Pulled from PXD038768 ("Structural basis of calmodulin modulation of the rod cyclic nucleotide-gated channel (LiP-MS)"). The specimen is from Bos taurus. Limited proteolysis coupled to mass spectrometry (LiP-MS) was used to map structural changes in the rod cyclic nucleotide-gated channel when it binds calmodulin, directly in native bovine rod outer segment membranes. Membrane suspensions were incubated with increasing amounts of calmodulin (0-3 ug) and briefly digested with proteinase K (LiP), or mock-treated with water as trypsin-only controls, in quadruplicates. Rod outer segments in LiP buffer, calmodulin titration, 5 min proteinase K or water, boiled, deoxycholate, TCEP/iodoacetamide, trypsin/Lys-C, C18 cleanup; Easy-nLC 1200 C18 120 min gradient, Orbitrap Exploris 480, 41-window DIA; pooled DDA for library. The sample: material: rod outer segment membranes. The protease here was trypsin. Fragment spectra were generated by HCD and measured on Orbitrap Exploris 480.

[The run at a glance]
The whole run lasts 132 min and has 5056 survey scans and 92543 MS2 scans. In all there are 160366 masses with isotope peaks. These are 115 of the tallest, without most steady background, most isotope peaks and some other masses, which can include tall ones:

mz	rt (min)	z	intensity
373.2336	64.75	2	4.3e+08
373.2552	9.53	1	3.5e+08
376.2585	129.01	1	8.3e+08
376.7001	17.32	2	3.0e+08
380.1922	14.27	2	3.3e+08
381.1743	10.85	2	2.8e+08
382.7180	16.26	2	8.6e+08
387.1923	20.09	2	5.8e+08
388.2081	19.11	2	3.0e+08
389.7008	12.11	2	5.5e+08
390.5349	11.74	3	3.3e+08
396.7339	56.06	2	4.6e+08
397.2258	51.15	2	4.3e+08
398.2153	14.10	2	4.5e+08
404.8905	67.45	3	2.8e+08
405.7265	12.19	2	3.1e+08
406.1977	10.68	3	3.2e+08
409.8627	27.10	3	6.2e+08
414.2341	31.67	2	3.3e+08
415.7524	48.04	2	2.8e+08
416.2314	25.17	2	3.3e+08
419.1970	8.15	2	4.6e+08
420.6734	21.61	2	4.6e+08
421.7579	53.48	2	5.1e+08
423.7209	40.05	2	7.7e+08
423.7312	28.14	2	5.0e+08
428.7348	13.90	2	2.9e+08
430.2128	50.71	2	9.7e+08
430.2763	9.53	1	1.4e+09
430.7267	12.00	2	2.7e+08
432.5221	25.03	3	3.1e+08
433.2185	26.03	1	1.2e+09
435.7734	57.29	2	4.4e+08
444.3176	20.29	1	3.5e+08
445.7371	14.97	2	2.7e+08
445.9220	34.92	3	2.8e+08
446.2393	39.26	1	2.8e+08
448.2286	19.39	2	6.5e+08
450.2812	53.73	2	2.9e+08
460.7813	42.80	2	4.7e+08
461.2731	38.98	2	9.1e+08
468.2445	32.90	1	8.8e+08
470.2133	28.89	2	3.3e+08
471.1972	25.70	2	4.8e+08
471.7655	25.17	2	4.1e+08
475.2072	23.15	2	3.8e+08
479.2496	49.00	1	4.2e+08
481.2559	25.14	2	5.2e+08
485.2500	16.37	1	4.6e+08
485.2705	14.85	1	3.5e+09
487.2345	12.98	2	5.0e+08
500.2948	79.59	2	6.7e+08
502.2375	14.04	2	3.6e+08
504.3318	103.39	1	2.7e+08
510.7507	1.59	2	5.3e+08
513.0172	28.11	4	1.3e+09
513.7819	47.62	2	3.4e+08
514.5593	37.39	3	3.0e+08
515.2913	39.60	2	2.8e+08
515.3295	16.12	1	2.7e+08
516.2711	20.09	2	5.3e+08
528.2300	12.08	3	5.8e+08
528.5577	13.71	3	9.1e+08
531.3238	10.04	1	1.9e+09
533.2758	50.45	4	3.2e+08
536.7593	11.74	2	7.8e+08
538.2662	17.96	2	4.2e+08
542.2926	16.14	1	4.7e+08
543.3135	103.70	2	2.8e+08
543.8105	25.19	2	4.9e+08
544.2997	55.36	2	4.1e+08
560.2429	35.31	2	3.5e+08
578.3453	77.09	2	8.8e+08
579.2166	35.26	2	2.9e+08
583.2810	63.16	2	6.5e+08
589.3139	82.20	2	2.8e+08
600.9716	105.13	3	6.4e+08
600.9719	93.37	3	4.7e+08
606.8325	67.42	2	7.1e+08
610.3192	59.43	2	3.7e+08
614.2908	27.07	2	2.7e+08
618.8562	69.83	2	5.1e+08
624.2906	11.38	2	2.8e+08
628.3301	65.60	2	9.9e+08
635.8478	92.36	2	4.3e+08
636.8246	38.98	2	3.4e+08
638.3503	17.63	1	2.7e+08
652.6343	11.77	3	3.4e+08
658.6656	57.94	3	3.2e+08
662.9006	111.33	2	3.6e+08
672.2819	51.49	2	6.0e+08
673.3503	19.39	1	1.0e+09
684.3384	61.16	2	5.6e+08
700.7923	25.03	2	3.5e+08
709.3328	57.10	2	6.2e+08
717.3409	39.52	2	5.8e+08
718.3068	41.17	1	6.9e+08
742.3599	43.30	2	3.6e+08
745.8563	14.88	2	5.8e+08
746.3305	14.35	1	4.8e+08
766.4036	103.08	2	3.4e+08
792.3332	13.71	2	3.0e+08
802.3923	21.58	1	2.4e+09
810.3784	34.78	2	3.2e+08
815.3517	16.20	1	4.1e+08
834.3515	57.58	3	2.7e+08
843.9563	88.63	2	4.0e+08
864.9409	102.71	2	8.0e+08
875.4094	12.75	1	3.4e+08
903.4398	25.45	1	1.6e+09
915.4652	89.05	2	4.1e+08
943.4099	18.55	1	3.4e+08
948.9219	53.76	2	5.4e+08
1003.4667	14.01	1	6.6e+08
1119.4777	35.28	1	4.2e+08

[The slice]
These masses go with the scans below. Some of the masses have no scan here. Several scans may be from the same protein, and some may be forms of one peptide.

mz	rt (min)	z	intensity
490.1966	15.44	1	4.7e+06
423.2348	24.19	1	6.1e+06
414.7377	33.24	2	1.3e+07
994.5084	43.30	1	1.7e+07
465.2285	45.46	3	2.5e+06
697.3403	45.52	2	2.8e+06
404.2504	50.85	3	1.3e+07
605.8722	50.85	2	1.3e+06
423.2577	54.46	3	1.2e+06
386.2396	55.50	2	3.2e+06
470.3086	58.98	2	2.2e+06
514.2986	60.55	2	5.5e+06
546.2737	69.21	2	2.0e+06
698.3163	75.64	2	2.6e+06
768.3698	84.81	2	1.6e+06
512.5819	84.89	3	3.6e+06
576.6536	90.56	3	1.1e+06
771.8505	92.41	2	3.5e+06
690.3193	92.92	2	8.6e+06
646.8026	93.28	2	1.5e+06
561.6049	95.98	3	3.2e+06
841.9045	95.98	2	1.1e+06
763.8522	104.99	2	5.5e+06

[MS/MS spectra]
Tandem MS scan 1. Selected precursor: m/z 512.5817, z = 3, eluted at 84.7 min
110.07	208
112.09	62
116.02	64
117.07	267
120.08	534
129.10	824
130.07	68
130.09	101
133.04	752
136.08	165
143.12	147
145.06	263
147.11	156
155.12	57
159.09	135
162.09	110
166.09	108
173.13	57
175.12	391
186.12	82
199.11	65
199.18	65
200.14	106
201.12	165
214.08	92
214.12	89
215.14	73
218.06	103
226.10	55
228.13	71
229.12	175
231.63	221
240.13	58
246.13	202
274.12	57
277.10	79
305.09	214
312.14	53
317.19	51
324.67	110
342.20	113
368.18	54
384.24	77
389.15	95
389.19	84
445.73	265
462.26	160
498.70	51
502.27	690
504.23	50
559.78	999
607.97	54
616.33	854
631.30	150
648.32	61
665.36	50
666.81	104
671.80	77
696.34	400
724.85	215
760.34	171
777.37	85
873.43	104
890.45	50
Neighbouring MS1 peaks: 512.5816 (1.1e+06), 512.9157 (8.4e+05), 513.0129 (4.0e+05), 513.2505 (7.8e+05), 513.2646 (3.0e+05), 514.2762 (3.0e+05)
Peptide call: SGC[Carbamidomethyl]LDLLEADMRR, probability 0.99
Source protein: Regulator of G-protein signaling 9-binding protein (RGS9BP, Q8MJG0)
Ion assignments:
y(1) +R: 175.12
y(3) +MR: 462.26
y(3)^2: 231.63
y(5) +AD: 648.32
y(5)^2: 324.67
y(6) +E: 777.37
y(6)^2: 389.19
y(7) +L: 890.45
y(7)^2: 445.73
y(8)^2 +L: 502.27
y(9)^2 +D: 559.78
y(10)^2 +L: 616.33
y(11)^2 +C[Carbamidomethyl]: 696.34
y(12)^2 +G: 724.85
b(2) +SG: 145.06
b(3) +C[Carbamidomethyl]: 305.09
y(5)-17: 631.30
y(6)-17: 760.34
y(7)-17: 873.43
a(2): 117.07
a(3): 277.10
internal-LD-28: 201.12
internal-GC[Carbamidomethyl]: 218.06
internal-LD: 229.12
internal-C[Carbamidomethyl]L-28: 246.13
internal-C[Carbamidomethyl]L: 274.12
internal-LDL: 342.20
internal-C[Carbamidomethyl]LD: 389.15
imm(R-17): 112.09
imm(C(cam)): 133.04

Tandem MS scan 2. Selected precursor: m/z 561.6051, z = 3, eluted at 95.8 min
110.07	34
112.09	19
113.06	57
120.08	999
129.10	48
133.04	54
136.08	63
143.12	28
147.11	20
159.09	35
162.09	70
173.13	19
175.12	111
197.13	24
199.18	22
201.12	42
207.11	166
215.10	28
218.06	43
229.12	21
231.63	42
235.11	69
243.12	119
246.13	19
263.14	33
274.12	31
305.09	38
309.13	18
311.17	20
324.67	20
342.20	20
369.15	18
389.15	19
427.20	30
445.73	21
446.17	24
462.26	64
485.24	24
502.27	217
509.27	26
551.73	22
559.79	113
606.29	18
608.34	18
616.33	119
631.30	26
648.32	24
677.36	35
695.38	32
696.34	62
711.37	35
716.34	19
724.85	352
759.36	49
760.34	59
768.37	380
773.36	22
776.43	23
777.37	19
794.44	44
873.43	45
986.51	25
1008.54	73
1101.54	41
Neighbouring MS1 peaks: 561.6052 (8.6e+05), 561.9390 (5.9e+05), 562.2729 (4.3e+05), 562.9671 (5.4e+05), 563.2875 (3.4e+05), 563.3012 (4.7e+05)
Compared with scan 1, the neutral mass is about 147.07 Da heavier. The peaks in common include that scan's y(5)^2, y(6), y(7)^2, y(8)^2, y(9)^2, y(10)^2, y(11)^2 and y(12)^2.
Peptide call: FSGC[Carbamidomethyl]LDLLEADMRR, probability 0.99
Source protein: Regulator of G-protein signaling 9-binding protein (RGS9BP, Q8MJG0)
Ion assignments:
y(1) +R: 175.12
y(3) +MR: 462.26
y(3)^2: 231.63
y(5) +AD: 648.32
y(5)^2: 324.67
y(6) +E: 777.37
y(7)^2 +L: 445.73
y(8)^2 +L: 502.27
y(9)^2 +D: 559.79
y(10)^2 +L: 616.33
y(11)^2 +C[Carbamidomethyl]: 696.34
y(12)^2 +G: 724.85
y(13)^2 +S: 768.37
b(2) +FS: 235.11
y(5)-17: 631.30
y(6)-18: 759.36
y(6)-17: 760.34
y(7)-17: 873.43
y(8)-17: 986.51
y(9)-17: 1101.54
y(12)-17^2: 716.34
b(3)-18: 274.12
a(2): 207.11
internal-LD-28: 201.12
internal-GC[Carbamidomethyl]: 218.06
internal-LD: 229.12
internal-SGC[Carbamidomethyl]: 305.09
internal-LDL: 342.20
internal-C[Carbamidomethyl]LD: 389.15
internal-GC[Carbamidomethyl]LD: 446.17
imm(R-17): 112.09
imm(F): 120.08
imm(C(cam)): 133.04

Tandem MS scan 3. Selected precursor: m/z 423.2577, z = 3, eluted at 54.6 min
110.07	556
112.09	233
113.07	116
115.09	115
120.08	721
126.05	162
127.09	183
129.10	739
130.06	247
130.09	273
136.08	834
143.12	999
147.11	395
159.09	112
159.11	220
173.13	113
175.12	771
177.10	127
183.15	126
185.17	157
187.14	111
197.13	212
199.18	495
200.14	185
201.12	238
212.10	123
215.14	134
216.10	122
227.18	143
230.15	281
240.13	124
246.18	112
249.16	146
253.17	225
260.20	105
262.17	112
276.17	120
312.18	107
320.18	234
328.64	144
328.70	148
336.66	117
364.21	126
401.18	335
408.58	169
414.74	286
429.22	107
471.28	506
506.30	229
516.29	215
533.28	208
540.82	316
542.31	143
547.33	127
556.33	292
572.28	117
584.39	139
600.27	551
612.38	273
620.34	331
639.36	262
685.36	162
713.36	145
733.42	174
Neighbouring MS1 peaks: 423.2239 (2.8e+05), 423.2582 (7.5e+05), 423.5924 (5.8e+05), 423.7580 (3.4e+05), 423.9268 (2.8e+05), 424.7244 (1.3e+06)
Peptide call: unassigned

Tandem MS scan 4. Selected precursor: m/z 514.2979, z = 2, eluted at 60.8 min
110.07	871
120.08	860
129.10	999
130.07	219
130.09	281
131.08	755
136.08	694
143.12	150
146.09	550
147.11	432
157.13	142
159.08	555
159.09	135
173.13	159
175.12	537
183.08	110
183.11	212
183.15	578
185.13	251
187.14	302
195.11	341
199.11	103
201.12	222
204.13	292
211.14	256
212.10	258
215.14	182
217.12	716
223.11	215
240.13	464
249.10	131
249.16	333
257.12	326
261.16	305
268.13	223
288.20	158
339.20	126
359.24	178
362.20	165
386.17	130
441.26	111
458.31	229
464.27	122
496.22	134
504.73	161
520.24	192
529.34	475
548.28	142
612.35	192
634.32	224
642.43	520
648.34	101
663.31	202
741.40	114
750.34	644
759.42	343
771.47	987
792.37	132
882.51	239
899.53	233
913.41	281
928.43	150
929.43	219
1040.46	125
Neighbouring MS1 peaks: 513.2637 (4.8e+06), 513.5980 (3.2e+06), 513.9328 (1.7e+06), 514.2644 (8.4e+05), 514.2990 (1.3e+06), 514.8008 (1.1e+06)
Peptide call: [Carbamidomethyl]-AQELAVAIR, probability 0.90
Source protein: Regulator of G-protein signaling 9-binding protein (RGS9BP, Q8MJG0)
Ion assignments:
y(1) +R: 175.12
y(2) +I: 288.20
y(3) +A: 359.24
y(4) +V: 458.31
y(5) +A: 529.34
y(6) +L: 642.43
y(7) +E: 771.47
y(8) +Q: 899.53
b(2) +[Carbamidomethyl]-AQ: 257.12
b(3) +E: 386.17
y(8)-17: 882.51
y(8)-18^2: 441.26

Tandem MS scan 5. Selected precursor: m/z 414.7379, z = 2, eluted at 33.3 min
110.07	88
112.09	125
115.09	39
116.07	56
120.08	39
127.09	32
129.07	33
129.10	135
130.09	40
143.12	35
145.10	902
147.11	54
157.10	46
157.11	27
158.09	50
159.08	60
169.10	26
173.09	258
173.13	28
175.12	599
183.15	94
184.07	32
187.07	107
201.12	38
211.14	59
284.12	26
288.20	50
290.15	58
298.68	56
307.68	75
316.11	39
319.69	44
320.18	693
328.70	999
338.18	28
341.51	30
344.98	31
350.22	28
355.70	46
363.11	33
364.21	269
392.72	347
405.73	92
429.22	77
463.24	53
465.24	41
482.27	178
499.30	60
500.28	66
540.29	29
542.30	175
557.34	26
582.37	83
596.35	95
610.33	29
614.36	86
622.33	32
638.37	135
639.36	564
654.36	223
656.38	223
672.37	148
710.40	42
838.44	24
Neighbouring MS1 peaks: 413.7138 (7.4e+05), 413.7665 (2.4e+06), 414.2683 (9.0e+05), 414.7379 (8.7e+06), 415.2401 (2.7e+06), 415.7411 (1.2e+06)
Peptide call: TAPLRDR, probability 0.90
Source protein: Regulator of G-protein signaling 9-binding protein (RGS9BP, Q8MJG0)
Ion assignments:
y(1) +R: 175.12
y(2) +D: 290.15
y(5) +PLR: 656.38
y(5)^2: 328.70
y(6)^2 +A: 364.21
b(2) +TA: 173.09
b(6): 654.36
y(1)-18: 157.11
y(1)-17: 158.09
y(3)-17: 429.22
y(4)-17: 542.30
y(5)-18: 638.37
y(5)-17: 639.36
y(5)-18^2: 319.69
y(5)-17^2: 320.18
y(6)-17: 710.40
y(6)-17^2: 355.70
a(2): 145.10
prec-18^2: 405.73
internal-AP: 169.10
internal-PL-28: 183.15
internal-PL: 211.14
internal-PLRD: 482.27
imm(R-17): 112.09

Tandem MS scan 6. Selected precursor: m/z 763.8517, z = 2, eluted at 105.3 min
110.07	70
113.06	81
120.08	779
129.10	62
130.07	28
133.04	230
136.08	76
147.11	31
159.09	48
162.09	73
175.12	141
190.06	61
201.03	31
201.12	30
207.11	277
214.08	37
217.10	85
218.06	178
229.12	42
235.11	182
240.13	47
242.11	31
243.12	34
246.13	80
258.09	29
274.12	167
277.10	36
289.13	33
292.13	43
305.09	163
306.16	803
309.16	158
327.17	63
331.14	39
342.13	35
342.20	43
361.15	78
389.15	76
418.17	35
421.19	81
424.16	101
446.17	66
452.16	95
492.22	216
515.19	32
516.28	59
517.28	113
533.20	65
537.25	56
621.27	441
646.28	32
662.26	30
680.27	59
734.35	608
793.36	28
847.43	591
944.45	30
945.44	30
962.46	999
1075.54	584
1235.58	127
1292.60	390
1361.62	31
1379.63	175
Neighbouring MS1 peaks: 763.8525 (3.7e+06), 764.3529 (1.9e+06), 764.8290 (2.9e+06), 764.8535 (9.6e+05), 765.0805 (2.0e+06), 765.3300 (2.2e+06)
Against scan 2, this peptide measures about 156.10 Da lighter. Recurring here: scan 2's b(2) and y(1). Shifted by that mass: scan 2's y(3) to 306.16 (y(2) here), y(5) to 492.22 (y(4) here), y(6) to 621.27 (y(5) here).
Peptide call: FSGC[Carbamidomethyl]LDLLEADMR, probability 0.99
Source protein: Regulator of G-protein signaling 9-binding protein (RGS9BP, Q8MJG0)
Ion assignments:
y(1) +R: 175.12
y(2) +M: 306.16
y(3) +D: 421.19
y(4) +A: 492.22
y(5) +E: 621.27
y(6) +L: 734.35
y(7) +L: 847.43
y(8) +D: 962.46
y(9) +L: 1075.54
y(10) +C[Carbamidomethyl]: 1235.58
y(11) +G: 1292.60
y(12) +S: 1379.63
b(2) +FS: 235.11
b(3) +G: 292.13
b(4) +C[Carbamidomethyl]: 452.16
b(6) +LD: 680.27
b(7) +L: 793.36
y(2)-17: 289.13
y(8)-18: 944.45
y(8)-17: 945.44
y(12)-18: 1361.62
b(2)-18: 217.10
b(3)-18: 274.12
b(6)-18: 662.26
a(2): 207.11
a(4): 424.16
internal-GC[Carbamidomethyl]-28: 190.06
internal-LD-28: 201.12
internal-GC[Carbamidomethyl]: 218.06
internal-LD: 229.12
internal-SGC[Carbamidomethyl]: 305.09
internal-GC[Carbamidomethyl]L: 331.14
internal-LDL: 342.20
internal-C[Carbamidomethyl]LD: 389.15
internal-SGC[Carbamidomethyl]L: 418.17
internal-GC[Carbamidomethyl]LD: 446.17
imm(F): 120.08
imm(C(cam)): 133.04

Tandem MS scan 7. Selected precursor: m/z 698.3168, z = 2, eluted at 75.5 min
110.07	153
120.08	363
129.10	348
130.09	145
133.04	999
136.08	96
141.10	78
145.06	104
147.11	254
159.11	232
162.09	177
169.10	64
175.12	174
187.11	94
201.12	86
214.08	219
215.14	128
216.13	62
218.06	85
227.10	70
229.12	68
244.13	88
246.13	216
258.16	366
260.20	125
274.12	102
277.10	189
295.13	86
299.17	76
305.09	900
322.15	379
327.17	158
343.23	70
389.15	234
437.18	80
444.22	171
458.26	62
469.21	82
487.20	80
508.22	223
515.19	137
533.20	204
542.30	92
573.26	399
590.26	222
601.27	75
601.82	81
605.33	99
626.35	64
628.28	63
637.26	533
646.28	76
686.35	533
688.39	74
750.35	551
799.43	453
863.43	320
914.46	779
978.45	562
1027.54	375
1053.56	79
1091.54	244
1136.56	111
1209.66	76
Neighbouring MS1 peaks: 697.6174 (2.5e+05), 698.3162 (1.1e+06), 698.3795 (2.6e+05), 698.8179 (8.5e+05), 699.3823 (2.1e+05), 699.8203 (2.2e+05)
Compared with scan 1, the neutral mass is about 140.10 Da lighter. Shared peaks include that scan's b(2), b(3) and y(1). Shifted by that mass: scan 1's y(3) to 322.15 (y(2) here), y(5) to 508.22 (y(4) here), y(6) to 637.26 (y(5) here), y(7) to 750.35 (y(6) here).
Peptide call: SGC[Carbamidomethyl]LDLLEADM[Oxidation]R, probability 0.99
Source protein: Regulator of G-protein signaling 9-binding protein (RGS9BP, Q8MJG0)
Ion assignments:
y(1) +R: 175.12
y(2) +M[Oxidation]: 322.15
y(3) +D: 437.18
y(4) +A: 508.22
y(5) +E: 637.26
y(6) +L: 750.35
y(7) +L: 863.43
y(8) +D: 978.45
y(9) +L: 1091.54
b(2) +SG: 145.06
b(3) +C[Carbamidomethyl]: 305.09
b(5) +LD: 533.20
b(6) +L: 646.28
y(2)-64: 258.16
y(4)-64: 444.22
y(5)-64: 573.26
y(6)-64: 686.35
y(7)-64: 799.43
y(8)-64: 914.46
y(9)-64: 1027.54
b(5)-18: 515.19
b(6)-18: 628.28
a(3): 277.10
internal-C[Carbamidomethyl]LD: 389.15
imm(C(cam)): 133.04

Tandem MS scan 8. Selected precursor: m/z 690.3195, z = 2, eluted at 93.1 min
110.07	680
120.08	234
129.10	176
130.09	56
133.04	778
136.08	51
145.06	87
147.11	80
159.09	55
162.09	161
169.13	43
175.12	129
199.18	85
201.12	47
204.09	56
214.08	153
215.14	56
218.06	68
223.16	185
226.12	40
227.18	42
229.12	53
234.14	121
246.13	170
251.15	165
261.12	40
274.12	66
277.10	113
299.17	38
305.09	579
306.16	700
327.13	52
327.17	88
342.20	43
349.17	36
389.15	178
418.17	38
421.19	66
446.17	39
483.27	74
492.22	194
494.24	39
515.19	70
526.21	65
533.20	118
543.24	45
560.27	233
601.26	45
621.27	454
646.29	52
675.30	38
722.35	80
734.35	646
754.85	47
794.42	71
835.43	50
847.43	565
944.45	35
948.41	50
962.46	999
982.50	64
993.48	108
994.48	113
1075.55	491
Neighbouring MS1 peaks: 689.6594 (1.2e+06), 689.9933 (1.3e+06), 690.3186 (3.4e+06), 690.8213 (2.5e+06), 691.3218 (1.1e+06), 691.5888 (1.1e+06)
Against scan 7, this peptide measures about 15.99 Da lighter. Recurring here: scan 7's b(2), b(3), b(5), b(6) and y(1). Shifted by that mass: that scan's y(2) to 306.16, y(3) to 421.19, y(4) to 492.22, y(5) to 621.27, y(6) to 734.35.
Peptide call: SGC[Carbamidomethyl]LDLLEADMR, probability 0.99
Source protein: Regulator of G-protein signaling 9-binding protein (RGS9BP, Q8MJG0)
Ion assignments:
y(1) +R: 175.12
y(2) +M: 306.16
y(3) +D: 421.19
y(4) +A: 492.22
y(5) +E: 621.27
y(6) +L: 734.35
y(7) +L: 847.43
y(8) +D: 962.46
y(9) +L: 1075.55
b(2) +SG: 145.06
b(3) +C[Carbamidomethyl]: 305.09
b(4) +L: 418.17
b(5) +D: 533.20
b(6) +L: 646.29
y(8)-18: 944.45
b(5)-18: 515.19
a(3): 277.10
internal-LL-28: 199.18
internal-LD-28: 201.12
internal-GC[Carbamidomethyl]: 218.06
internal-LL: 227.18
internal-LD: 229.12
internal-C[Carbamidomethyl]L-28: 246.13
internal-C[Carbamidomethyl]L: 274.12
internal-LDL: 342.20
internal-C[Carbamidomethyl]LD: 389.15
internal-GC[Carbamidomethyl]LD: 446.17
imm(C(cam)): 133.04

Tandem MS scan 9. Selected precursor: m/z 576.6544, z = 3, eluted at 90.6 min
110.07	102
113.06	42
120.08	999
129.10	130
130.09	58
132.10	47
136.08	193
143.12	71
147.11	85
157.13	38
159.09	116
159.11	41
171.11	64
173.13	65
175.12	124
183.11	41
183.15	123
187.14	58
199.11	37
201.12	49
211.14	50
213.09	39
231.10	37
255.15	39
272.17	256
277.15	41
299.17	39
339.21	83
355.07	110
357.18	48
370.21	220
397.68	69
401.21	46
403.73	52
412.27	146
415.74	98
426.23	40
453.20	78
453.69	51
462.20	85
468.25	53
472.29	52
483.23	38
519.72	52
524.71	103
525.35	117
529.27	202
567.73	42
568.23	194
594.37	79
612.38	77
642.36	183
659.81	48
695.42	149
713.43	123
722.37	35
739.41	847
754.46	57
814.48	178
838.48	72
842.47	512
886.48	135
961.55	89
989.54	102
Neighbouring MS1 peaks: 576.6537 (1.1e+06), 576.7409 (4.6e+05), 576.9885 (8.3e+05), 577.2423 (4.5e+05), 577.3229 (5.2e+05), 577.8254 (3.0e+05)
Peptide call: RALALSTEFPLQEPR, probability 0.99
Source protein: Regulator of G-protein signaling 9-binding protein (RGS9BP, Q8MJG0)
Ion assignments:
y(1) +R: 175.12
y(2) +P: 272.17
y(3) +E: 401.21
y(4) +Q: 529.27
y(5) +L: 642.36
y(6) +P: 739.41
y(6)^2: 370.21
y(7) +F: 886.48
b(4): 412.27
b(5) +L: 525.35
b(6) +S: 612.38
b(7) +T: 713.43
b(8) +E: 842.47
b(9) +F: 989.54
y(2)-17: 255.15
b(6)-18: 594.37
b(7)-18: 695.42
a(8): 814.48
a(9): 961.55
internal-LS-28: 173.13
internal-LS-18: 183.11
internal-PL-28: 183.15
internal-LS: 201.12
internal-PL: 211.14
internal-TE-18: 213.09
internal-TE: 231.10
internal-PLQE: 468.25
imm(F): 120.08

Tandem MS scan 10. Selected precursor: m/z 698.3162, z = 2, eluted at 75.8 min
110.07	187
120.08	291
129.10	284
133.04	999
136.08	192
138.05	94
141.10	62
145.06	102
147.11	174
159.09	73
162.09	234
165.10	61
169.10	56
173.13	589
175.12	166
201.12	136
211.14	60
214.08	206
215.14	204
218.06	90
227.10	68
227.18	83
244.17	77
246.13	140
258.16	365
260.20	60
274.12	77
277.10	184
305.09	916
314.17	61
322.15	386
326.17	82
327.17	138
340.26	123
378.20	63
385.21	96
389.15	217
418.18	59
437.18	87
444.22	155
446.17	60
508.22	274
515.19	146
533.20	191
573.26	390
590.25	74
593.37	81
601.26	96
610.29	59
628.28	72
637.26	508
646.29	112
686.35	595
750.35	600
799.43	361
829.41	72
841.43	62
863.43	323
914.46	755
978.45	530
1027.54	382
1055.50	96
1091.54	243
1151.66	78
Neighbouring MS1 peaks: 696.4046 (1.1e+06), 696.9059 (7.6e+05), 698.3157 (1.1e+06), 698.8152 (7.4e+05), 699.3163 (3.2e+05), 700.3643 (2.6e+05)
The same precursor as scan 7 and at about the same time. Recurring here: that scan's y(2), y(3), y(4), y(5), y(6), y(7), y(8) and y(9).
Peptide call: SGC[Carbamidomethyl]LDLLEADM[Oxidation]R, probability 0.99
Source protein: Regulator of G-protein signaling 9-binding protein (RGS9BP, Q8MJG0)
Ion assignments:
y(1) +R: 175.12
y(2) +M[Oxidation]: 322.15
y(3) +D: 437.18
y(4) +A: 508.22
y(5) +E: 637.26
y(6) +L: 750.35
y(7) +L: 863.43
y(8) +D: 978.45
y(9) +L: 1091.54
b(2) +SG: 145.06
b(3) +C[Carbamidomethyl]: 305.09
b(4) +L: 418.18
b(5) +D: 533.20
b(6) +L: 646.29
y(2)-64: 258.16
y(4)-64: 444.22
y(5)-64: 573.26
y(6)-64: 686.35
y(7)-64: 799.43
y(8)-64: 914.46
y(9)-64: 1027.54
b(5)-18: 515.19
b(6)-18: 628.28
a(3): 277.10
internal-LEA: 314.17
internal-C[Carbamidomethyl]LD: 389.15
internal-GC[Carbamidomethyl]LD: 446.17
imm(C(cam)): 133.04

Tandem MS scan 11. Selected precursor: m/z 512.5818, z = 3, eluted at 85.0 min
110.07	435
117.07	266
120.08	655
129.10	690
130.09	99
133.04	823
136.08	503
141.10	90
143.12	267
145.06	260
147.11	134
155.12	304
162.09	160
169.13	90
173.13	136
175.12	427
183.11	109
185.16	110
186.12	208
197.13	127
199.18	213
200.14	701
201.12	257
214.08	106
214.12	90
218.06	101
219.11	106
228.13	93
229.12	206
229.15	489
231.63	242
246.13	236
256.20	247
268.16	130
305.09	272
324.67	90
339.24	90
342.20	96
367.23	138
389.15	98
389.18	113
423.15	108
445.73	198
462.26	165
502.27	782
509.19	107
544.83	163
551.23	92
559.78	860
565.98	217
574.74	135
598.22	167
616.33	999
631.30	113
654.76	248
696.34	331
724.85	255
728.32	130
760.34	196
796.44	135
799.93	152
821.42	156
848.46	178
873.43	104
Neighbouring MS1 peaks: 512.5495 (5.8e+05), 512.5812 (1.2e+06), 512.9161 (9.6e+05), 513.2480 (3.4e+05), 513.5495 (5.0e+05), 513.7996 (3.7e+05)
Same precursor as scan 1 and at about the same time. Recurring here: that scan's y(5)^2, y(6)^2, y(7)^2, y(8)^2, y(9)^2, y(10)^2, y(11)^2 and y(12)^2.
Peptide call: SGC[Carbamidomethyl]LDLLEADMRR, probability 0.99
Source protein: Regulator of G-protein signaling 9-binding protein (RGS9BP, Q8MJG0)
Ion assignments:
y(1) +R: 175.12
y(3) +MR: 462.26
y(3)^2: 231.63
y(5)^2 +AD: 324.67
y(6)^2 +E: 389.18
y(7)^2 +L: 445.73
y(8)^2 +L: 502.27
y(9)^2 +D: 559.78
y(10)^2 +L: 616.33
y(11)^2 +C[Carbamidomethyl]: 696.34
y(12)^2 +G: 724.85
b(2) +SG: 145.06
b(3) +C[Carbamidomethyl]: 305.09
y(5)-17: 631.30
y(6)-17: 760.34
y(7)-17: 873.43
a(2): 117.07
internal-LDL: 342.20
imm(C(cam)): 133.04

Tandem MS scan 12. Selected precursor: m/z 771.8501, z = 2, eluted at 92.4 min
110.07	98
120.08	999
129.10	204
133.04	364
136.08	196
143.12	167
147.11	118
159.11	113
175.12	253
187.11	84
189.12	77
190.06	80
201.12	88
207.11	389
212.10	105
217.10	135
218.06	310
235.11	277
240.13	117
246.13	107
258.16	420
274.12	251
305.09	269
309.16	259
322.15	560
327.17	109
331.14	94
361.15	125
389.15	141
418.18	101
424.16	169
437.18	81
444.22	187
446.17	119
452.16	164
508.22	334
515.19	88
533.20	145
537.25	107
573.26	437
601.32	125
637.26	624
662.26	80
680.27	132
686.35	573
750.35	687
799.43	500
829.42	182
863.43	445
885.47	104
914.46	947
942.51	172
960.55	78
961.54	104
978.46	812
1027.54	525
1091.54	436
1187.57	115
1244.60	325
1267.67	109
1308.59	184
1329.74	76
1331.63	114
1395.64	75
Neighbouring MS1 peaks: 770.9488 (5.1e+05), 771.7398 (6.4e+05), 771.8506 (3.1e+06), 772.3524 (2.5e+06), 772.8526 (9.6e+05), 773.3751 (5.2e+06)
Relative to scan 6, the neutral mass is about 16.00 Da heavier. Recurring here: that scan's b(2), b(4), b(6) and y(1). Shifted by that mass: that scan's y(2) to 322.15, y(3) to 437.18, y(4) to 508.22, y(5) to 637.26, y(6) to 750.35.
Peptide call: FSGC[Carbamidomethyl]LDLLEADM[Oxidation]R, probability 0.99
Source protein: Regulator of G-protein signaling 9-binding protein (RGS9BP, Q8MJG0)
Ion assignments:
y(1) +R: 175.12
y(2) +M[Oxidation]: 322.15
y(3) +D: 437.18
y(4) +A: 508.22
y(5) +E: 637.26
y(6) +L: 750.35
y(7) +L: 863.43
y(8) +D: 978.46
y(9) +L: 1091.54
y(11) +GC[Carbamidomethyl]: 1308.59
b(2) +FS: 235.11
b(4) +GC[Carbamidomethyl]: 452.16
b(6) +LD: 680.27
y(2)-64: 258.16
y(4)-64: 444.22
y(5)-64: 573.26
y(6)-64: 686.35
y(7)-64: 799.43
y(8)-64: 914.46
y(9)-64: 1027.54
y(10)-64: 1187.57
y(11)-64: 1244.60
y(12)-64: 1331.63
b(2)-18: 217.10
b(3)-18: 274.12
b(6)-18: 662.26
a(2): 207.11
a(4): 424.16
internal-GC[Carbamidomethyl]-28: 190.06
internal-GC[Carbamidomethyl]: 218.06
internal-SGC[Carbamidomethyl]: 305.09
internal-GC[Carbamidomethyl]L: 331.14
internal-C[Carbamidomethyl]LD: 389.15
internal-SGC[Carbamidomethyl]L: 418.18
internal-GC[Carbamidomethyl]LD: 446.17
imm(F): 120.08
imm(C(cam)): 133.04

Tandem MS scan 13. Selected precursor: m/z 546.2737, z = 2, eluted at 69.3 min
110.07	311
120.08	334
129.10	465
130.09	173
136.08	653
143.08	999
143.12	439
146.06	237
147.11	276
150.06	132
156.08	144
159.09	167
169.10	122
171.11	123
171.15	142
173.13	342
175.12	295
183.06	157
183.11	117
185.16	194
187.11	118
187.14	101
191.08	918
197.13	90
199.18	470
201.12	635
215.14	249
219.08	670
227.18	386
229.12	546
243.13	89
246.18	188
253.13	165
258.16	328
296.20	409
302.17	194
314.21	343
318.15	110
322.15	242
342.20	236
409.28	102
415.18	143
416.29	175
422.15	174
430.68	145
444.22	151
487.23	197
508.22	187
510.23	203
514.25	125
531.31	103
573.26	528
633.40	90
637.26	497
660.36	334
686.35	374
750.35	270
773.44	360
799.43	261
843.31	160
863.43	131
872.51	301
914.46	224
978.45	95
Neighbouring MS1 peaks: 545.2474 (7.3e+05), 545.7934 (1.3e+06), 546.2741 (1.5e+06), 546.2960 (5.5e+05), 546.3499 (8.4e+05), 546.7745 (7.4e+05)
Against scan 10, the neutral mass is about 304.09 Da lighter. Shared peaks include that scan's y(1), y(2), y(4), y(5), y(6), y(7) and y(8). Shifted by that mass: scan 10's b(5) to 229.12 (b(2) here), b(6) to 342.20 (b(3) here).
Peptide call: LDLLEADM[Oxidation]R, probability 0.99
Source protein: Regulator of G-protein signaling 9-binding protein (RGS9BP, Q8MJG0)
Ion assignments:
y(1) +R: 175.12
y(2) +M[Oxidation]: 322.15
y(4) +AD: 508.22
y(5) +E: 637.26
y(6) +L: 750.35
y(7) +L: 863.43
y(8) +D: 978.45
b(2) +LD: 229.12
b(3) +L: 342.20
y(2)-64: 258.16
y(4)-64: 444.22
y(5)-64: 573.26
y(6)-64: 686.35
y(7)-64: 799.43
y(8)-64: 914.46
a(2): 201.12
a(3): 314.21

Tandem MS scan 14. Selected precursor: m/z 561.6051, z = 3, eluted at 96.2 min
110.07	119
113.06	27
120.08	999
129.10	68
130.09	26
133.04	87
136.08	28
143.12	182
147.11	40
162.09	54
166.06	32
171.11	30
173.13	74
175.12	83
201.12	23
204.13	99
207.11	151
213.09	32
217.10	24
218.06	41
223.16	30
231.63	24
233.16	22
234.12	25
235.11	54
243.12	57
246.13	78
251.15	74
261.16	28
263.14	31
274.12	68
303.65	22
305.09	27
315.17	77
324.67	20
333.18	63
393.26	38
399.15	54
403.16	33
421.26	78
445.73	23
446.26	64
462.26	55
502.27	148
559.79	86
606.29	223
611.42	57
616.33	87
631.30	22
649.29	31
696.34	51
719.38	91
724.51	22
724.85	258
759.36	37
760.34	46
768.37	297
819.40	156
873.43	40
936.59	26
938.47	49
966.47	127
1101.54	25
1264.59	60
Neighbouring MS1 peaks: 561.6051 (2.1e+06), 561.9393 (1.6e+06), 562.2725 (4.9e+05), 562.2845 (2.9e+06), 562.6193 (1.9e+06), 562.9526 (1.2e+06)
The same precursor as scan 2 and at about the same time. The peaks in common include that scan's y(5)^2, y(7)^2, y(8)^2, y(9)^2, y(10)^2, y(11)^2, y(12)^2 and y(13)^2.
Peptide call: FSGC[Carbamidomethyl]LDLLEADMRR, probability 0.99
Source protein: Regulator of G-protein signaling 9-binding protein (RGS9BP, Q8MJG0)
Ion assignments:
y(1) +R: 175.12
y(3) +MR: 462.26
y(3)^2: 231.63
y(5)^2 +AD: 324.67
y(7)^2 +LE: 445.73
y(8)^2 +L: 502.27
y(9)^2 +D: 559.79
y(10)^2 +L: 616.33
y(11)^2 +C[Carbamidomethyl]: 696.34
y(12)^2 +G: 724.85
y(13)^2 +S: 768.37
b(2) +FS: 235.11
y(5)-17: 631.30
y(6)-17: 760.34
y(7)-17: 873.43
y(9)-17: 1101.54
b(2)-18: 217.10
b(3)-18: 274.12
a(2): 207.11
internal-GC[Carbamidomethyl]: 218.06
internal-SGC[Carbamidomethyl]: 305.09
imm(F): 120.08
imm(C(cam)): 133.04

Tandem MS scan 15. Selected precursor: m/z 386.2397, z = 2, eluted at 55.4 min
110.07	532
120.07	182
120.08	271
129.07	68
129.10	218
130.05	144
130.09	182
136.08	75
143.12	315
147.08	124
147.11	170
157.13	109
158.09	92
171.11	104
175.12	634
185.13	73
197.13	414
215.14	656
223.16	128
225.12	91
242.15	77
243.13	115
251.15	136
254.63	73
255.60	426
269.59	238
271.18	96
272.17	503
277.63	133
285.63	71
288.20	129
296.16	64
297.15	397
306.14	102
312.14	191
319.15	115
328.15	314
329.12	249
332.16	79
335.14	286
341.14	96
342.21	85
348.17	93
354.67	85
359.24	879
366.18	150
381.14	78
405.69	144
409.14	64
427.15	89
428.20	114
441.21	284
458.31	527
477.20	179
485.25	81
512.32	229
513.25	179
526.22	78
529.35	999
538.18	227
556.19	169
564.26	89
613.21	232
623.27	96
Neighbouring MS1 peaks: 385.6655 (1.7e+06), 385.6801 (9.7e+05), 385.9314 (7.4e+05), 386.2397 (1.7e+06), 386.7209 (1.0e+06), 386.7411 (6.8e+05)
Relative to scan 4, this peptide measures about 256.12 Da lighter. Shared peaks include that scan's y(1), y(2), y(3), y(4) and y(5).
Peptide call: ELAVAIR, probability 0.99
Source protein: Regulator of G-protein signaling 9-binding protein (RGS9BP, Q8MJG0)
Ion assignments:
y(1) +R: 175.12
y(2) +I: 288.20
y(3) +A: 359.24
y(4) +V: 458.31
y(5) +A: 529.35
b(2) +EL: 243.13
y(1)-17: 158.09
y(2)-17: 271.18
y(3)-17: 342.21
y(5)-17: 512.32
b(2)-18: 225.12
b(3)-18: 296.16
a(2): 215.14
internal-AVA: 242.15

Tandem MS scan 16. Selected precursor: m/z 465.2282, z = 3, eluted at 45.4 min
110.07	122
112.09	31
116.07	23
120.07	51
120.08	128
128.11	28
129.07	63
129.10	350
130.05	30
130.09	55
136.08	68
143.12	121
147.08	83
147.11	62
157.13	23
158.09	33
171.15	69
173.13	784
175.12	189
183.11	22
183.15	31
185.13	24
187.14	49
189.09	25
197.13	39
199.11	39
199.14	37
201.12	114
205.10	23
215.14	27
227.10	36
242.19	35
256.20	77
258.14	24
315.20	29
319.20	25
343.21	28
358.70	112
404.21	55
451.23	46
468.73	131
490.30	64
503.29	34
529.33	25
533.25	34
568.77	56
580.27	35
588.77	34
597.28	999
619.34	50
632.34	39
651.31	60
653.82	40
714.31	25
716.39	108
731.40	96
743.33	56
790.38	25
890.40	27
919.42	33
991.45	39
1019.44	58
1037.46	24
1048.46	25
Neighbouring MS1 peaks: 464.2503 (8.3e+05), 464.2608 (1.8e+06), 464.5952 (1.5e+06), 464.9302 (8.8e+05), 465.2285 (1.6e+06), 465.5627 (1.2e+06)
Peptide call: SLGAEERAEFER, probability 0.99
Source protein: Regulator of G-protein signaling 9-binding protein (RGS9BP, Q8MJG0)
Ion assignments:
y(1) +R: 175.12
y(3) +FE: 451.23
y(4) +E: 580.27
y(5) +A: 651.31
y(6)^2 +R: 404.21
y(7)^2 +E: 468.73
y(8)^2 +E: 533.25
y(9)^2 +A: 568.77
y(10)^2 +G: 597.28
y(11)^2 +L: 653.82
b(2) +SL: 201.12
b(3) +G: 258.14
y(1)-17: 158.09
y(6)-17: 790.38
y(7)-17: 919.42
y(8)-17: 1048.46
y(10)-17^2: 588.77
b(2)-18: 183.11
a(2): 173.13
internal-GA: 129.07
imm(R-17): 112.09
imm(F): 120.08

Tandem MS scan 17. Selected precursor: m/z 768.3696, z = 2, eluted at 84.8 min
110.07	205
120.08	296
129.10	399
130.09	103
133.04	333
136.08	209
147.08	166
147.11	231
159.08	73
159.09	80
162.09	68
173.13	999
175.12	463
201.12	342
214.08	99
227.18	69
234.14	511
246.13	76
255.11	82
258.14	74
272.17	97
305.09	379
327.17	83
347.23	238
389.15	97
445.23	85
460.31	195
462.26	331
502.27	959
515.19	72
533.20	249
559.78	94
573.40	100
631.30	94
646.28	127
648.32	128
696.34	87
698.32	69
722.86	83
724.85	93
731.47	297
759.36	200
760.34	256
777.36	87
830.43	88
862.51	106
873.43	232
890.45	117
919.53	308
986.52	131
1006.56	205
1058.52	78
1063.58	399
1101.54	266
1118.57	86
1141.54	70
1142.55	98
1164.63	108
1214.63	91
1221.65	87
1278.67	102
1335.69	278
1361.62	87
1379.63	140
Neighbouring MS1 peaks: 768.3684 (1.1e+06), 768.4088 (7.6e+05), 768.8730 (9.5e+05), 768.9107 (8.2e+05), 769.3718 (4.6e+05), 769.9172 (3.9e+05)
Same neutral mass as scan 11, at another charge and at about the same time. The peaks in common include scan 11's b(3), y(1), y(3), y(8)^2, y(9)^2, y(11)^2 and y(12)^2.
Peptide call: SGC[Carbamidomethyl]LDLLEADMRR, probability 0.99
Source protein: Regulator of G-protein signaling 9-binding protein (RGS9BP, Q8MJG0)
Ion assignments:
y(1) +R: 175.12
y(3) +MR: 462.26
y(5) +AD: 648.32
y(6) +E: 777.36
y(7) +L: 890.45
y(8)^2 +L: 502.27
y(9) +D: 1118.57
y(9)^2: 559.78
y(11)^2 +C[Carbamidomethyl]L: 696.34
y(12)^2 +G: 724.85
b(3) +SGC[Carbamidomethyl]: 305.09
b(5) +LD: 533.20
b(6) +L: 646.28
b(12): 1361.62
y(3)-17: 445.23
y(5)-17: 631.30
y(6)-17: 760.34
y(7)-17: 873.43
y(9)-17: 1101.54
y(10)-17: 1214.63
b(5)-18: 515.19
internal-C[Carbamidomethyl]LD: 389.15
imm(C(cam)): 133.04

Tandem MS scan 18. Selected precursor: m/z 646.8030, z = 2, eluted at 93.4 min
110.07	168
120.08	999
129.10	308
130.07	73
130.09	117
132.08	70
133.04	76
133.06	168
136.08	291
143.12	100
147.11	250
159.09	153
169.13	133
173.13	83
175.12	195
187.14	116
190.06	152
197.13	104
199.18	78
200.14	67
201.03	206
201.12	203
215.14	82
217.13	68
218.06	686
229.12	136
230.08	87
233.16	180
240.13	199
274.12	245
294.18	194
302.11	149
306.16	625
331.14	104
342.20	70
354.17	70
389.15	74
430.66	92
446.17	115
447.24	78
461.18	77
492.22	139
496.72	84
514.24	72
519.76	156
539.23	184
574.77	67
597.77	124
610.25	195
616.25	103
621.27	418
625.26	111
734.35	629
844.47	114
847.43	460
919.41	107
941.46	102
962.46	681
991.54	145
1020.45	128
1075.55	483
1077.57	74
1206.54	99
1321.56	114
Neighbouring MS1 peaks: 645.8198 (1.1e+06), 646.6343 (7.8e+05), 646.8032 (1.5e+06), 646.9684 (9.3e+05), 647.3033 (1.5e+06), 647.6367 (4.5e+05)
Relative to scan 8, the neutral mass is about 87.03 Da lighter. The peaks in common include that scan's y(1), y(2), y(4), y(5), y(6), y(7), y(8) and y(9). Shifted by that mass: that scan's b(3) to 218.06 (b(2) here), b(4) to 331.14 (b(3) here), b(5) to 446.17 (b(4) here).
Peptide call: GC[Carbamidomethyl]LDLLEADMR, probability 0.99
Source protein: Regulator of G-protein signaling 9-binding protein (RGS9BP, Q8MJG0)
Ion assignments:
y(1) +R: 175.12
y(2) +M: 306.16
y(4) +AD: 492.22
y(5) +E: 621.27
y(6) +L: 734.35
y(7) +L: 847.43
y(8) +D: 962.46
y(9) +L: 1075.55
b(2) +GC[Carbamidomethyl]: 218.06
b(3) +L: 331.14
b(4) +D: 446.17
a(2): 190.06
internal-LDL: 342.20
internal-C[Carbamidomethyl]LD: 389.15
imm(C(cam)): 133.04

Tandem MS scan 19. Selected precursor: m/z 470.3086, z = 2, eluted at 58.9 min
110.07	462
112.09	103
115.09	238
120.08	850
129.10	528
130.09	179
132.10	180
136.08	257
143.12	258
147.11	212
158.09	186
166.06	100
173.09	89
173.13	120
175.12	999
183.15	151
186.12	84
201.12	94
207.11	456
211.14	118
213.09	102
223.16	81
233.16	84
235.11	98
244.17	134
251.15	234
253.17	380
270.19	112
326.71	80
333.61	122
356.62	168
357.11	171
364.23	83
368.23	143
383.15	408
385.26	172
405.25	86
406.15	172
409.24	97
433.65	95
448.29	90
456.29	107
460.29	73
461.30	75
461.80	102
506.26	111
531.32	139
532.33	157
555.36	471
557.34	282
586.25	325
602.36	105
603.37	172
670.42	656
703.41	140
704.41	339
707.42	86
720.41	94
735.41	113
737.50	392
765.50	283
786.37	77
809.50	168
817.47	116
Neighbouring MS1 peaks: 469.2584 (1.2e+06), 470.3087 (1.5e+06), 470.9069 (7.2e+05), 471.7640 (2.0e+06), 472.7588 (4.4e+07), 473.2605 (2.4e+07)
Peptide call: LRLTAPLR, probability 0.99
Source protein: Regulator of G-protein signaling 9-binding protein (RGS9BP, Q8MJG0)
Ion assignments:
y(1) +R: 175.12
y(3) +PL: 385.26
y(4) +A: 456.29
y(5) +T: 557.34
y(6) +L: 670.42
b(2) +LR: 270.19
b(5) +LTA: 555.36
b(6)^2 +P: 326.71
b(7) +L: 765.50
y(1)-17: 158.09
y(3)-17: 368.23
y(7)-17: 809.50
y(7)-17^2: 405.25
b(2)-17: 253.17
a(7): 737.50
prec-18^2: 461.30
prec-17^2: 461.80
imm(R-17): 112.09

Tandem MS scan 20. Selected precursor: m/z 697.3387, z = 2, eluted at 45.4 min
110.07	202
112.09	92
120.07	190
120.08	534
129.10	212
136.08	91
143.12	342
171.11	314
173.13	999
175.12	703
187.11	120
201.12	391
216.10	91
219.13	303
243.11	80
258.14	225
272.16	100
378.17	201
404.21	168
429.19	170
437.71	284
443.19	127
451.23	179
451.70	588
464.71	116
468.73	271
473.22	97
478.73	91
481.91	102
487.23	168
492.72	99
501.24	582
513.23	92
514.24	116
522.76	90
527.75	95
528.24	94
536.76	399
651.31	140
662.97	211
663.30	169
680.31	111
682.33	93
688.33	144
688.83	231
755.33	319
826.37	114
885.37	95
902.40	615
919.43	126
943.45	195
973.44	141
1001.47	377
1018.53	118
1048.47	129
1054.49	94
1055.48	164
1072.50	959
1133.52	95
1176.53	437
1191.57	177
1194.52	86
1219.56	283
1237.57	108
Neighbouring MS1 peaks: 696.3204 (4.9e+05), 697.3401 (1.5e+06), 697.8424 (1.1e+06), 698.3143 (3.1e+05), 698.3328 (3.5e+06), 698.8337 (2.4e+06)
Same neutral mass as scan 16, at another charge and at about the same time. Shared peaks include that scan's b(2), b(3), y(1), y(3), y(5), y(6)^2 and y(7)^2.
Peptide call: SLGAEERAEFER, probability 0.99
Source protein: Regulator of G-protein signaling 9-binding protein (RGS9BP, Q8MJG0)
Ion assignments:
y(1) +R: 175.12
y(3) +FE: 451.23
y(5) +AE: 651.31
y(6)^2 +R: 404.21
y(7)^2 +E: 468.73
b(2) +SL: 201.12
b(3) +G: 258.14
b(9): 943.45
b(11) +FE: 1219.56
y(7)-17: 919.43
y(8)-17: 1048.47
y(10)-17: 1176.53
b(10)-18: 1072.50
b(10)-18^2: 536.76
a(2): 173.13
a(11): 1191.57
prec-18^2: 688.33
prec-17^2: 688.83
internal-LG-28: 143.12
internal-LG: 171.11
imm(R-17): 112.09
imm(F): 120.08

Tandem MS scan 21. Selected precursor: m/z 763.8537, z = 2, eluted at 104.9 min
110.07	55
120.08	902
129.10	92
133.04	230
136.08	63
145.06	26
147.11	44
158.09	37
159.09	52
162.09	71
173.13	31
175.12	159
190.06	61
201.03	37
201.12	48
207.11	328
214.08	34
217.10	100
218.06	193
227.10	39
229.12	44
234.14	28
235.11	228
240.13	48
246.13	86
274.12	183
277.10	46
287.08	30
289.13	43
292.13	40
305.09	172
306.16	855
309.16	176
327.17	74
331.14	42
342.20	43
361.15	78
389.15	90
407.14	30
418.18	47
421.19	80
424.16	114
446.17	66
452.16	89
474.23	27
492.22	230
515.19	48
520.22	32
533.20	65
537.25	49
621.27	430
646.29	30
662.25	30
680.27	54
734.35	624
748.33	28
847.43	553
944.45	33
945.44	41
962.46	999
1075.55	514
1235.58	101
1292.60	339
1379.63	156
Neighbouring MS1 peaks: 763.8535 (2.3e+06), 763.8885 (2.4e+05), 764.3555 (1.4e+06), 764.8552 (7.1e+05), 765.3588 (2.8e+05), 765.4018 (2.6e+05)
Same precursor as scan 6 and at about the same time. Recurring here: scan 6's y(5), y(6), y(7), y(8), y(9), y(10), y(11) and y(12).
Peptide call: FSGC[Carbamidomethyl]LDLLEADMR, probability 0.99
Source protein: Regulator of G-protein signaling 9-binding protein (RGS9BP, Q8MJG0)
Ion assignments:
y(1) +R: 175.12
y(2) +M: 306.16
y(3) +D: 421.19
y(4) +A: 492.22
y(5) +E: 621.27
y(6) +L: 734.35
y(7) +L: 847.43
y(8) +D: 962.46
y(9) +L: 1075.55
y(10) +C[Carbamidomethyl]: 1235.58
y(11) +G: 1292.60
y(12) +S: 1379.63
b(2) +FS: 235.11
b(3) +G: 292.13
b(4) +C[Carbamidomethyl]: 452.16
b(6) +LD: 680.27
y(1)-17: 158.09
y(2)-17: 289.13
y(8)-18: 944.45
y(8)-17: 945.44
b(2)-18: 217.10
b(3)-18: 274.12
b(6)-18: 662.25
a(2): 207.11
a(4): 424.16
internal-SG: 145.06
internal-GC[Carbamidomethyl]-28: 190.06
internal-LD-28: 201.12
internal-GC[Carbamidomethyl]: 218.06
internal-LD: 229.12
internal-SGC[Carbamidomethyl]-18: 287.08
internal-SGC[Carbamidomethyl]: 305.09
internal-GC[Carbamidomethyl]L: 331.14
internal-LDL: 342.20
internal-C[Carbamidomethyl]LD: 389.15
internal-SGC[Carbamidomethyl]L: 418.18
internal-GC[Carbamidomethyl]LD: 446.17
imm(F): 120.08
imm(C(cam)): 133.04

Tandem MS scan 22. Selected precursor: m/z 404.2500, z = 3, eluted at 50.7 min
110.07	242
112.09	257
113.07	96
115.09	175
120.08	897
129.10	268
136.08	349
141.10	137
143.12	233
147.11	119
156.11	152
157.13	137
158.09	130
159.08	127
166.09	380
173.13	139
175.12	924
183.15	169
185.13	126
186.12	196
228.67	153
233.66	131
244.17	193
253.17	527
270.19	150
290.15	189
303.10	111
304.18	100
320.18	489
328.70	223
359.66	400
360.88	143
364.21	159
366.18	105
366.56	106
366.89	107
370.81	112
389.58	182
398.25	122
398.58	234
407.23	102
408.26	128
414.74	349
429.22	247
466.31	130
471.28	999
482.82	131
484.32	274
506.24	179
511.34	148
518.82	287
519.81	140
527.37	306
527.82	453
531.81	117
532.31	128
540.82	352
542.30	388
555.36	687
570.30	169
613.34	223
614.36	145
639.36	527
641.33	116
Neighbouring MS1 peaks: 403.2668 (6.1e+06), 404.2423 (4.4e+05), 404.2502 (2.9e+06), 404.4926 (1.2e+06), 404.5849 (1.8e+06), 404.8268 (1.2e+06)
Relative to scan 19, the neutral mass is about 271.13 Da heavier. Shared peaks include that scan's b(2), b(5) and y(1).
Peptide call: LRLTAPLRDR, probability 0.99
Source protein: Regulator of G-protein signaling 9-binding protein (RGS9BP, Q8MJG0)
Ion assignments:
y(1) +R: 175.12
y(2) +D: 290.15
y(5)^2 +PLR: 328.70
y(6)^2 +A: 364.21
y(7)^2 +T: 414.74
y(8)^2 +L: 471.28
y(9)^3 +R: 366.56
b(2) +LR: 270.19
b(4) +LT: 484.32
b(5) +A: 555.36
b(9)^2: 518.82
y(1)-17: 158.09
y(3)-17: 429.22
y(4)-17: 542.30
y(5)-17: 639.36
y(5)-17^2: 320.18
y(9)-17^2: 540.82
b(2)-17: 253.17
b(4)-18: 466.31
b(4)-18^2: 233.66
a(5): 527.37
prec-18^3: 398.25
prec-17^3: 398.58
imm(R-17): 112.09
y(9)^3 M+1: 366.89

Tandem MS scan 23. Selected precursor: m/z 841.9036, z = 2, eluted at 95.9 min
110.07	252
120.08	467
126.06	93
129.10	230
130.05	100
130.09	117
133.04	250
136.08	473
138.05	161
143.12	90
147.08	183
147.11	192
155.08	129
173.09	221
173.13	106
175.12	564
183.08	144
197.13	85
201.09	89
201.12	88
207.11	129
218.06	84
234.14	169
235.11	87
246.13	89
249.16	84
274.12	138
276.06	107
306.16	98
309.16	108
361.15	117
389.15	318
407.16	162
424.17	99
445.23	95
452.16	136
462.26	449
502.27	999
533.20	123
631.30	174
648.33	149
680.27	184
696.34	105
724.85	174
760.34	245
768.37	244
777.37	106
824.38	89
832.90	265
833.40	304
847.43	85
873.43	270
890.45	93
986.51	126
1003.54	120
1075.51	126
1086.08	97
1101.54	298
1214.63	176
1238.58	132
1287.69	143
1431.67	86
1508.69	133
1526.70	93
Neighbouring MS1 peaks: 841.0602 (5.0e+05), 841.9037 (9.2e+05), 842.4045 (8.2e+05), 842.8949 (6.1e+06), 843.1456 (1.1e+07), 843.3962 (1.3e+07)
Same neutral mass as scan 2, in a different charge state and at about the same time. The peaks in common include scan 2's y(1), y(3), y(5), y(6), y(8)^2, y(11)^2, y(12)^2 and y(13)^2.
Peptide call: FSGC[Carbamidomethyl]LDLLEADMRR, probability 0.99
Source protein: Regulator of G-protein signaling 9-binding protein (RGS9BP, Q8MJG0)
Ion assignments:
y(1) +R: 175.12
y(3) +MR: 462.26
y(5) +AD: 648.33
y(6) +E: 777.37
y(7) +L: 890.45
y(8) +L: 1003.54
y(8)^2: 502.27
y(11)^2 +C[Carbamidomethyl]LD: 696.34
y(12)^2 +G: 724.85
y(13)^2 +S: 768.37
b(2) +FS: 235.11
b(4) +GC[Carbamidomethyl]: 452.16
b(6) +LD: 680.27
b(13): 1508.69
y(3)-17: 445.23
y(5)-17: 631.30
y(6)-17: 760.34
y(7)-17: 873.43
y(8)-17: 986.51
y(9)-17: 1101.54
y(10)-17: 1214.63
y(12)-17: 1431.67
b(3)-18: 274.12
a(2): 207.11
a(4): 424.17
prec-18^2: 832.90
prec-17^2: 833.40
internal-EA-28: 173.09
internal-EA-18: 183.08
internal-EA: 201.09
internal-GC[Carbamidomethyl]: 218.06
internal-C[Carbamidomethyl]LD: 389.15
imm(F): 120.08
imm(C(cam)): 133.04

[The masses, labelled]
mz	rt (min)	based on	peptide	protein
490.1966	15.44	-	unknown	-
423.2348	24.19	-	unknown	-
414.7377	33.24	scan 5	TAPLRDR	RGS9BP
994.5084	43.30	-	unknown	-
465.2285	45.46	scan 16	SLGAEERAEFER	RGS9BP
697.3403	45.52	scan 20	SLGAEERAEFER	RGS9BP
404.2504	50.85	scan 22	LRLTAPLRDR	RGS9BP
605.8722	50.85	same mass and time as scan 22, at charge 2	LRLTAPLRDR	RGS9BP
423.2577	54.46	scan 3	unknown	-
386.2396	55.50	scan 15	ELAVAIR	RGS9BP
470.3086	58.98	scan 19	LRLTAPLR	RGS9BP
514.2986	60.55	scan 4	[Carbamidomethyl]-AQELAVAIR	RGS9BP
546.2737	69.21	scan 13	LDLLEADM[Oxidation]R	RGS9BP
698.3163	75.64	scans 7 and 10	SGC[Carbamidomethyl]LDLLEADM[Oxidation]R	RGS9BP
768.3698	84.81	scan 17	SGC[Carbamidomethyl]LDLLEADMRR	RGS9BP
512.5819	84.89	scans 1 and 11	SGC[Carbamidomethyl]LDLLEADMRR	RGS9BP
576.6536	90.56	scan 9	RALALSTEFPLQEPR	RGS9BP
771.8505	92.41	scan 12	FSGC[Carbamidomethyl]LDLLEADM[Oxidation]R	RGS9BP
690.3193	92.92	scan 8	SGC[Carbamidomethyl]LDLLEADMR	RGS9BP
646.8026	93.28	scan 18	GC[Carbamidomethyl]LDLLEADMR	RGS9BP
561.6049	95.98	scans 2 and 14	FSGC[Carbamidomethyl]LDLLEADMRR	RGS9BP
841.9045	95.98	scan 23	FSGC[Carbamidomethyl]LDLLEADMRR	RGS9BP
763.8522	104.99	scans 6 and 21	FSGC[Carbamidomethyl]LDLLEADMR	RGS9BP

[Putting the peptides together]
- Scans 1, 2, 4, 5, 6, 7, 8, 9, 10, 11, 12, 13, 14, 15, 16, 17, 18, 19, 20, 21, 22 and 23: 13 peptides of Regulator of G-protein signaling 9-binding protein (RGS9BP, Q8MJG0). These scans cover residues 47-77 and 82-109 of its 237 residues.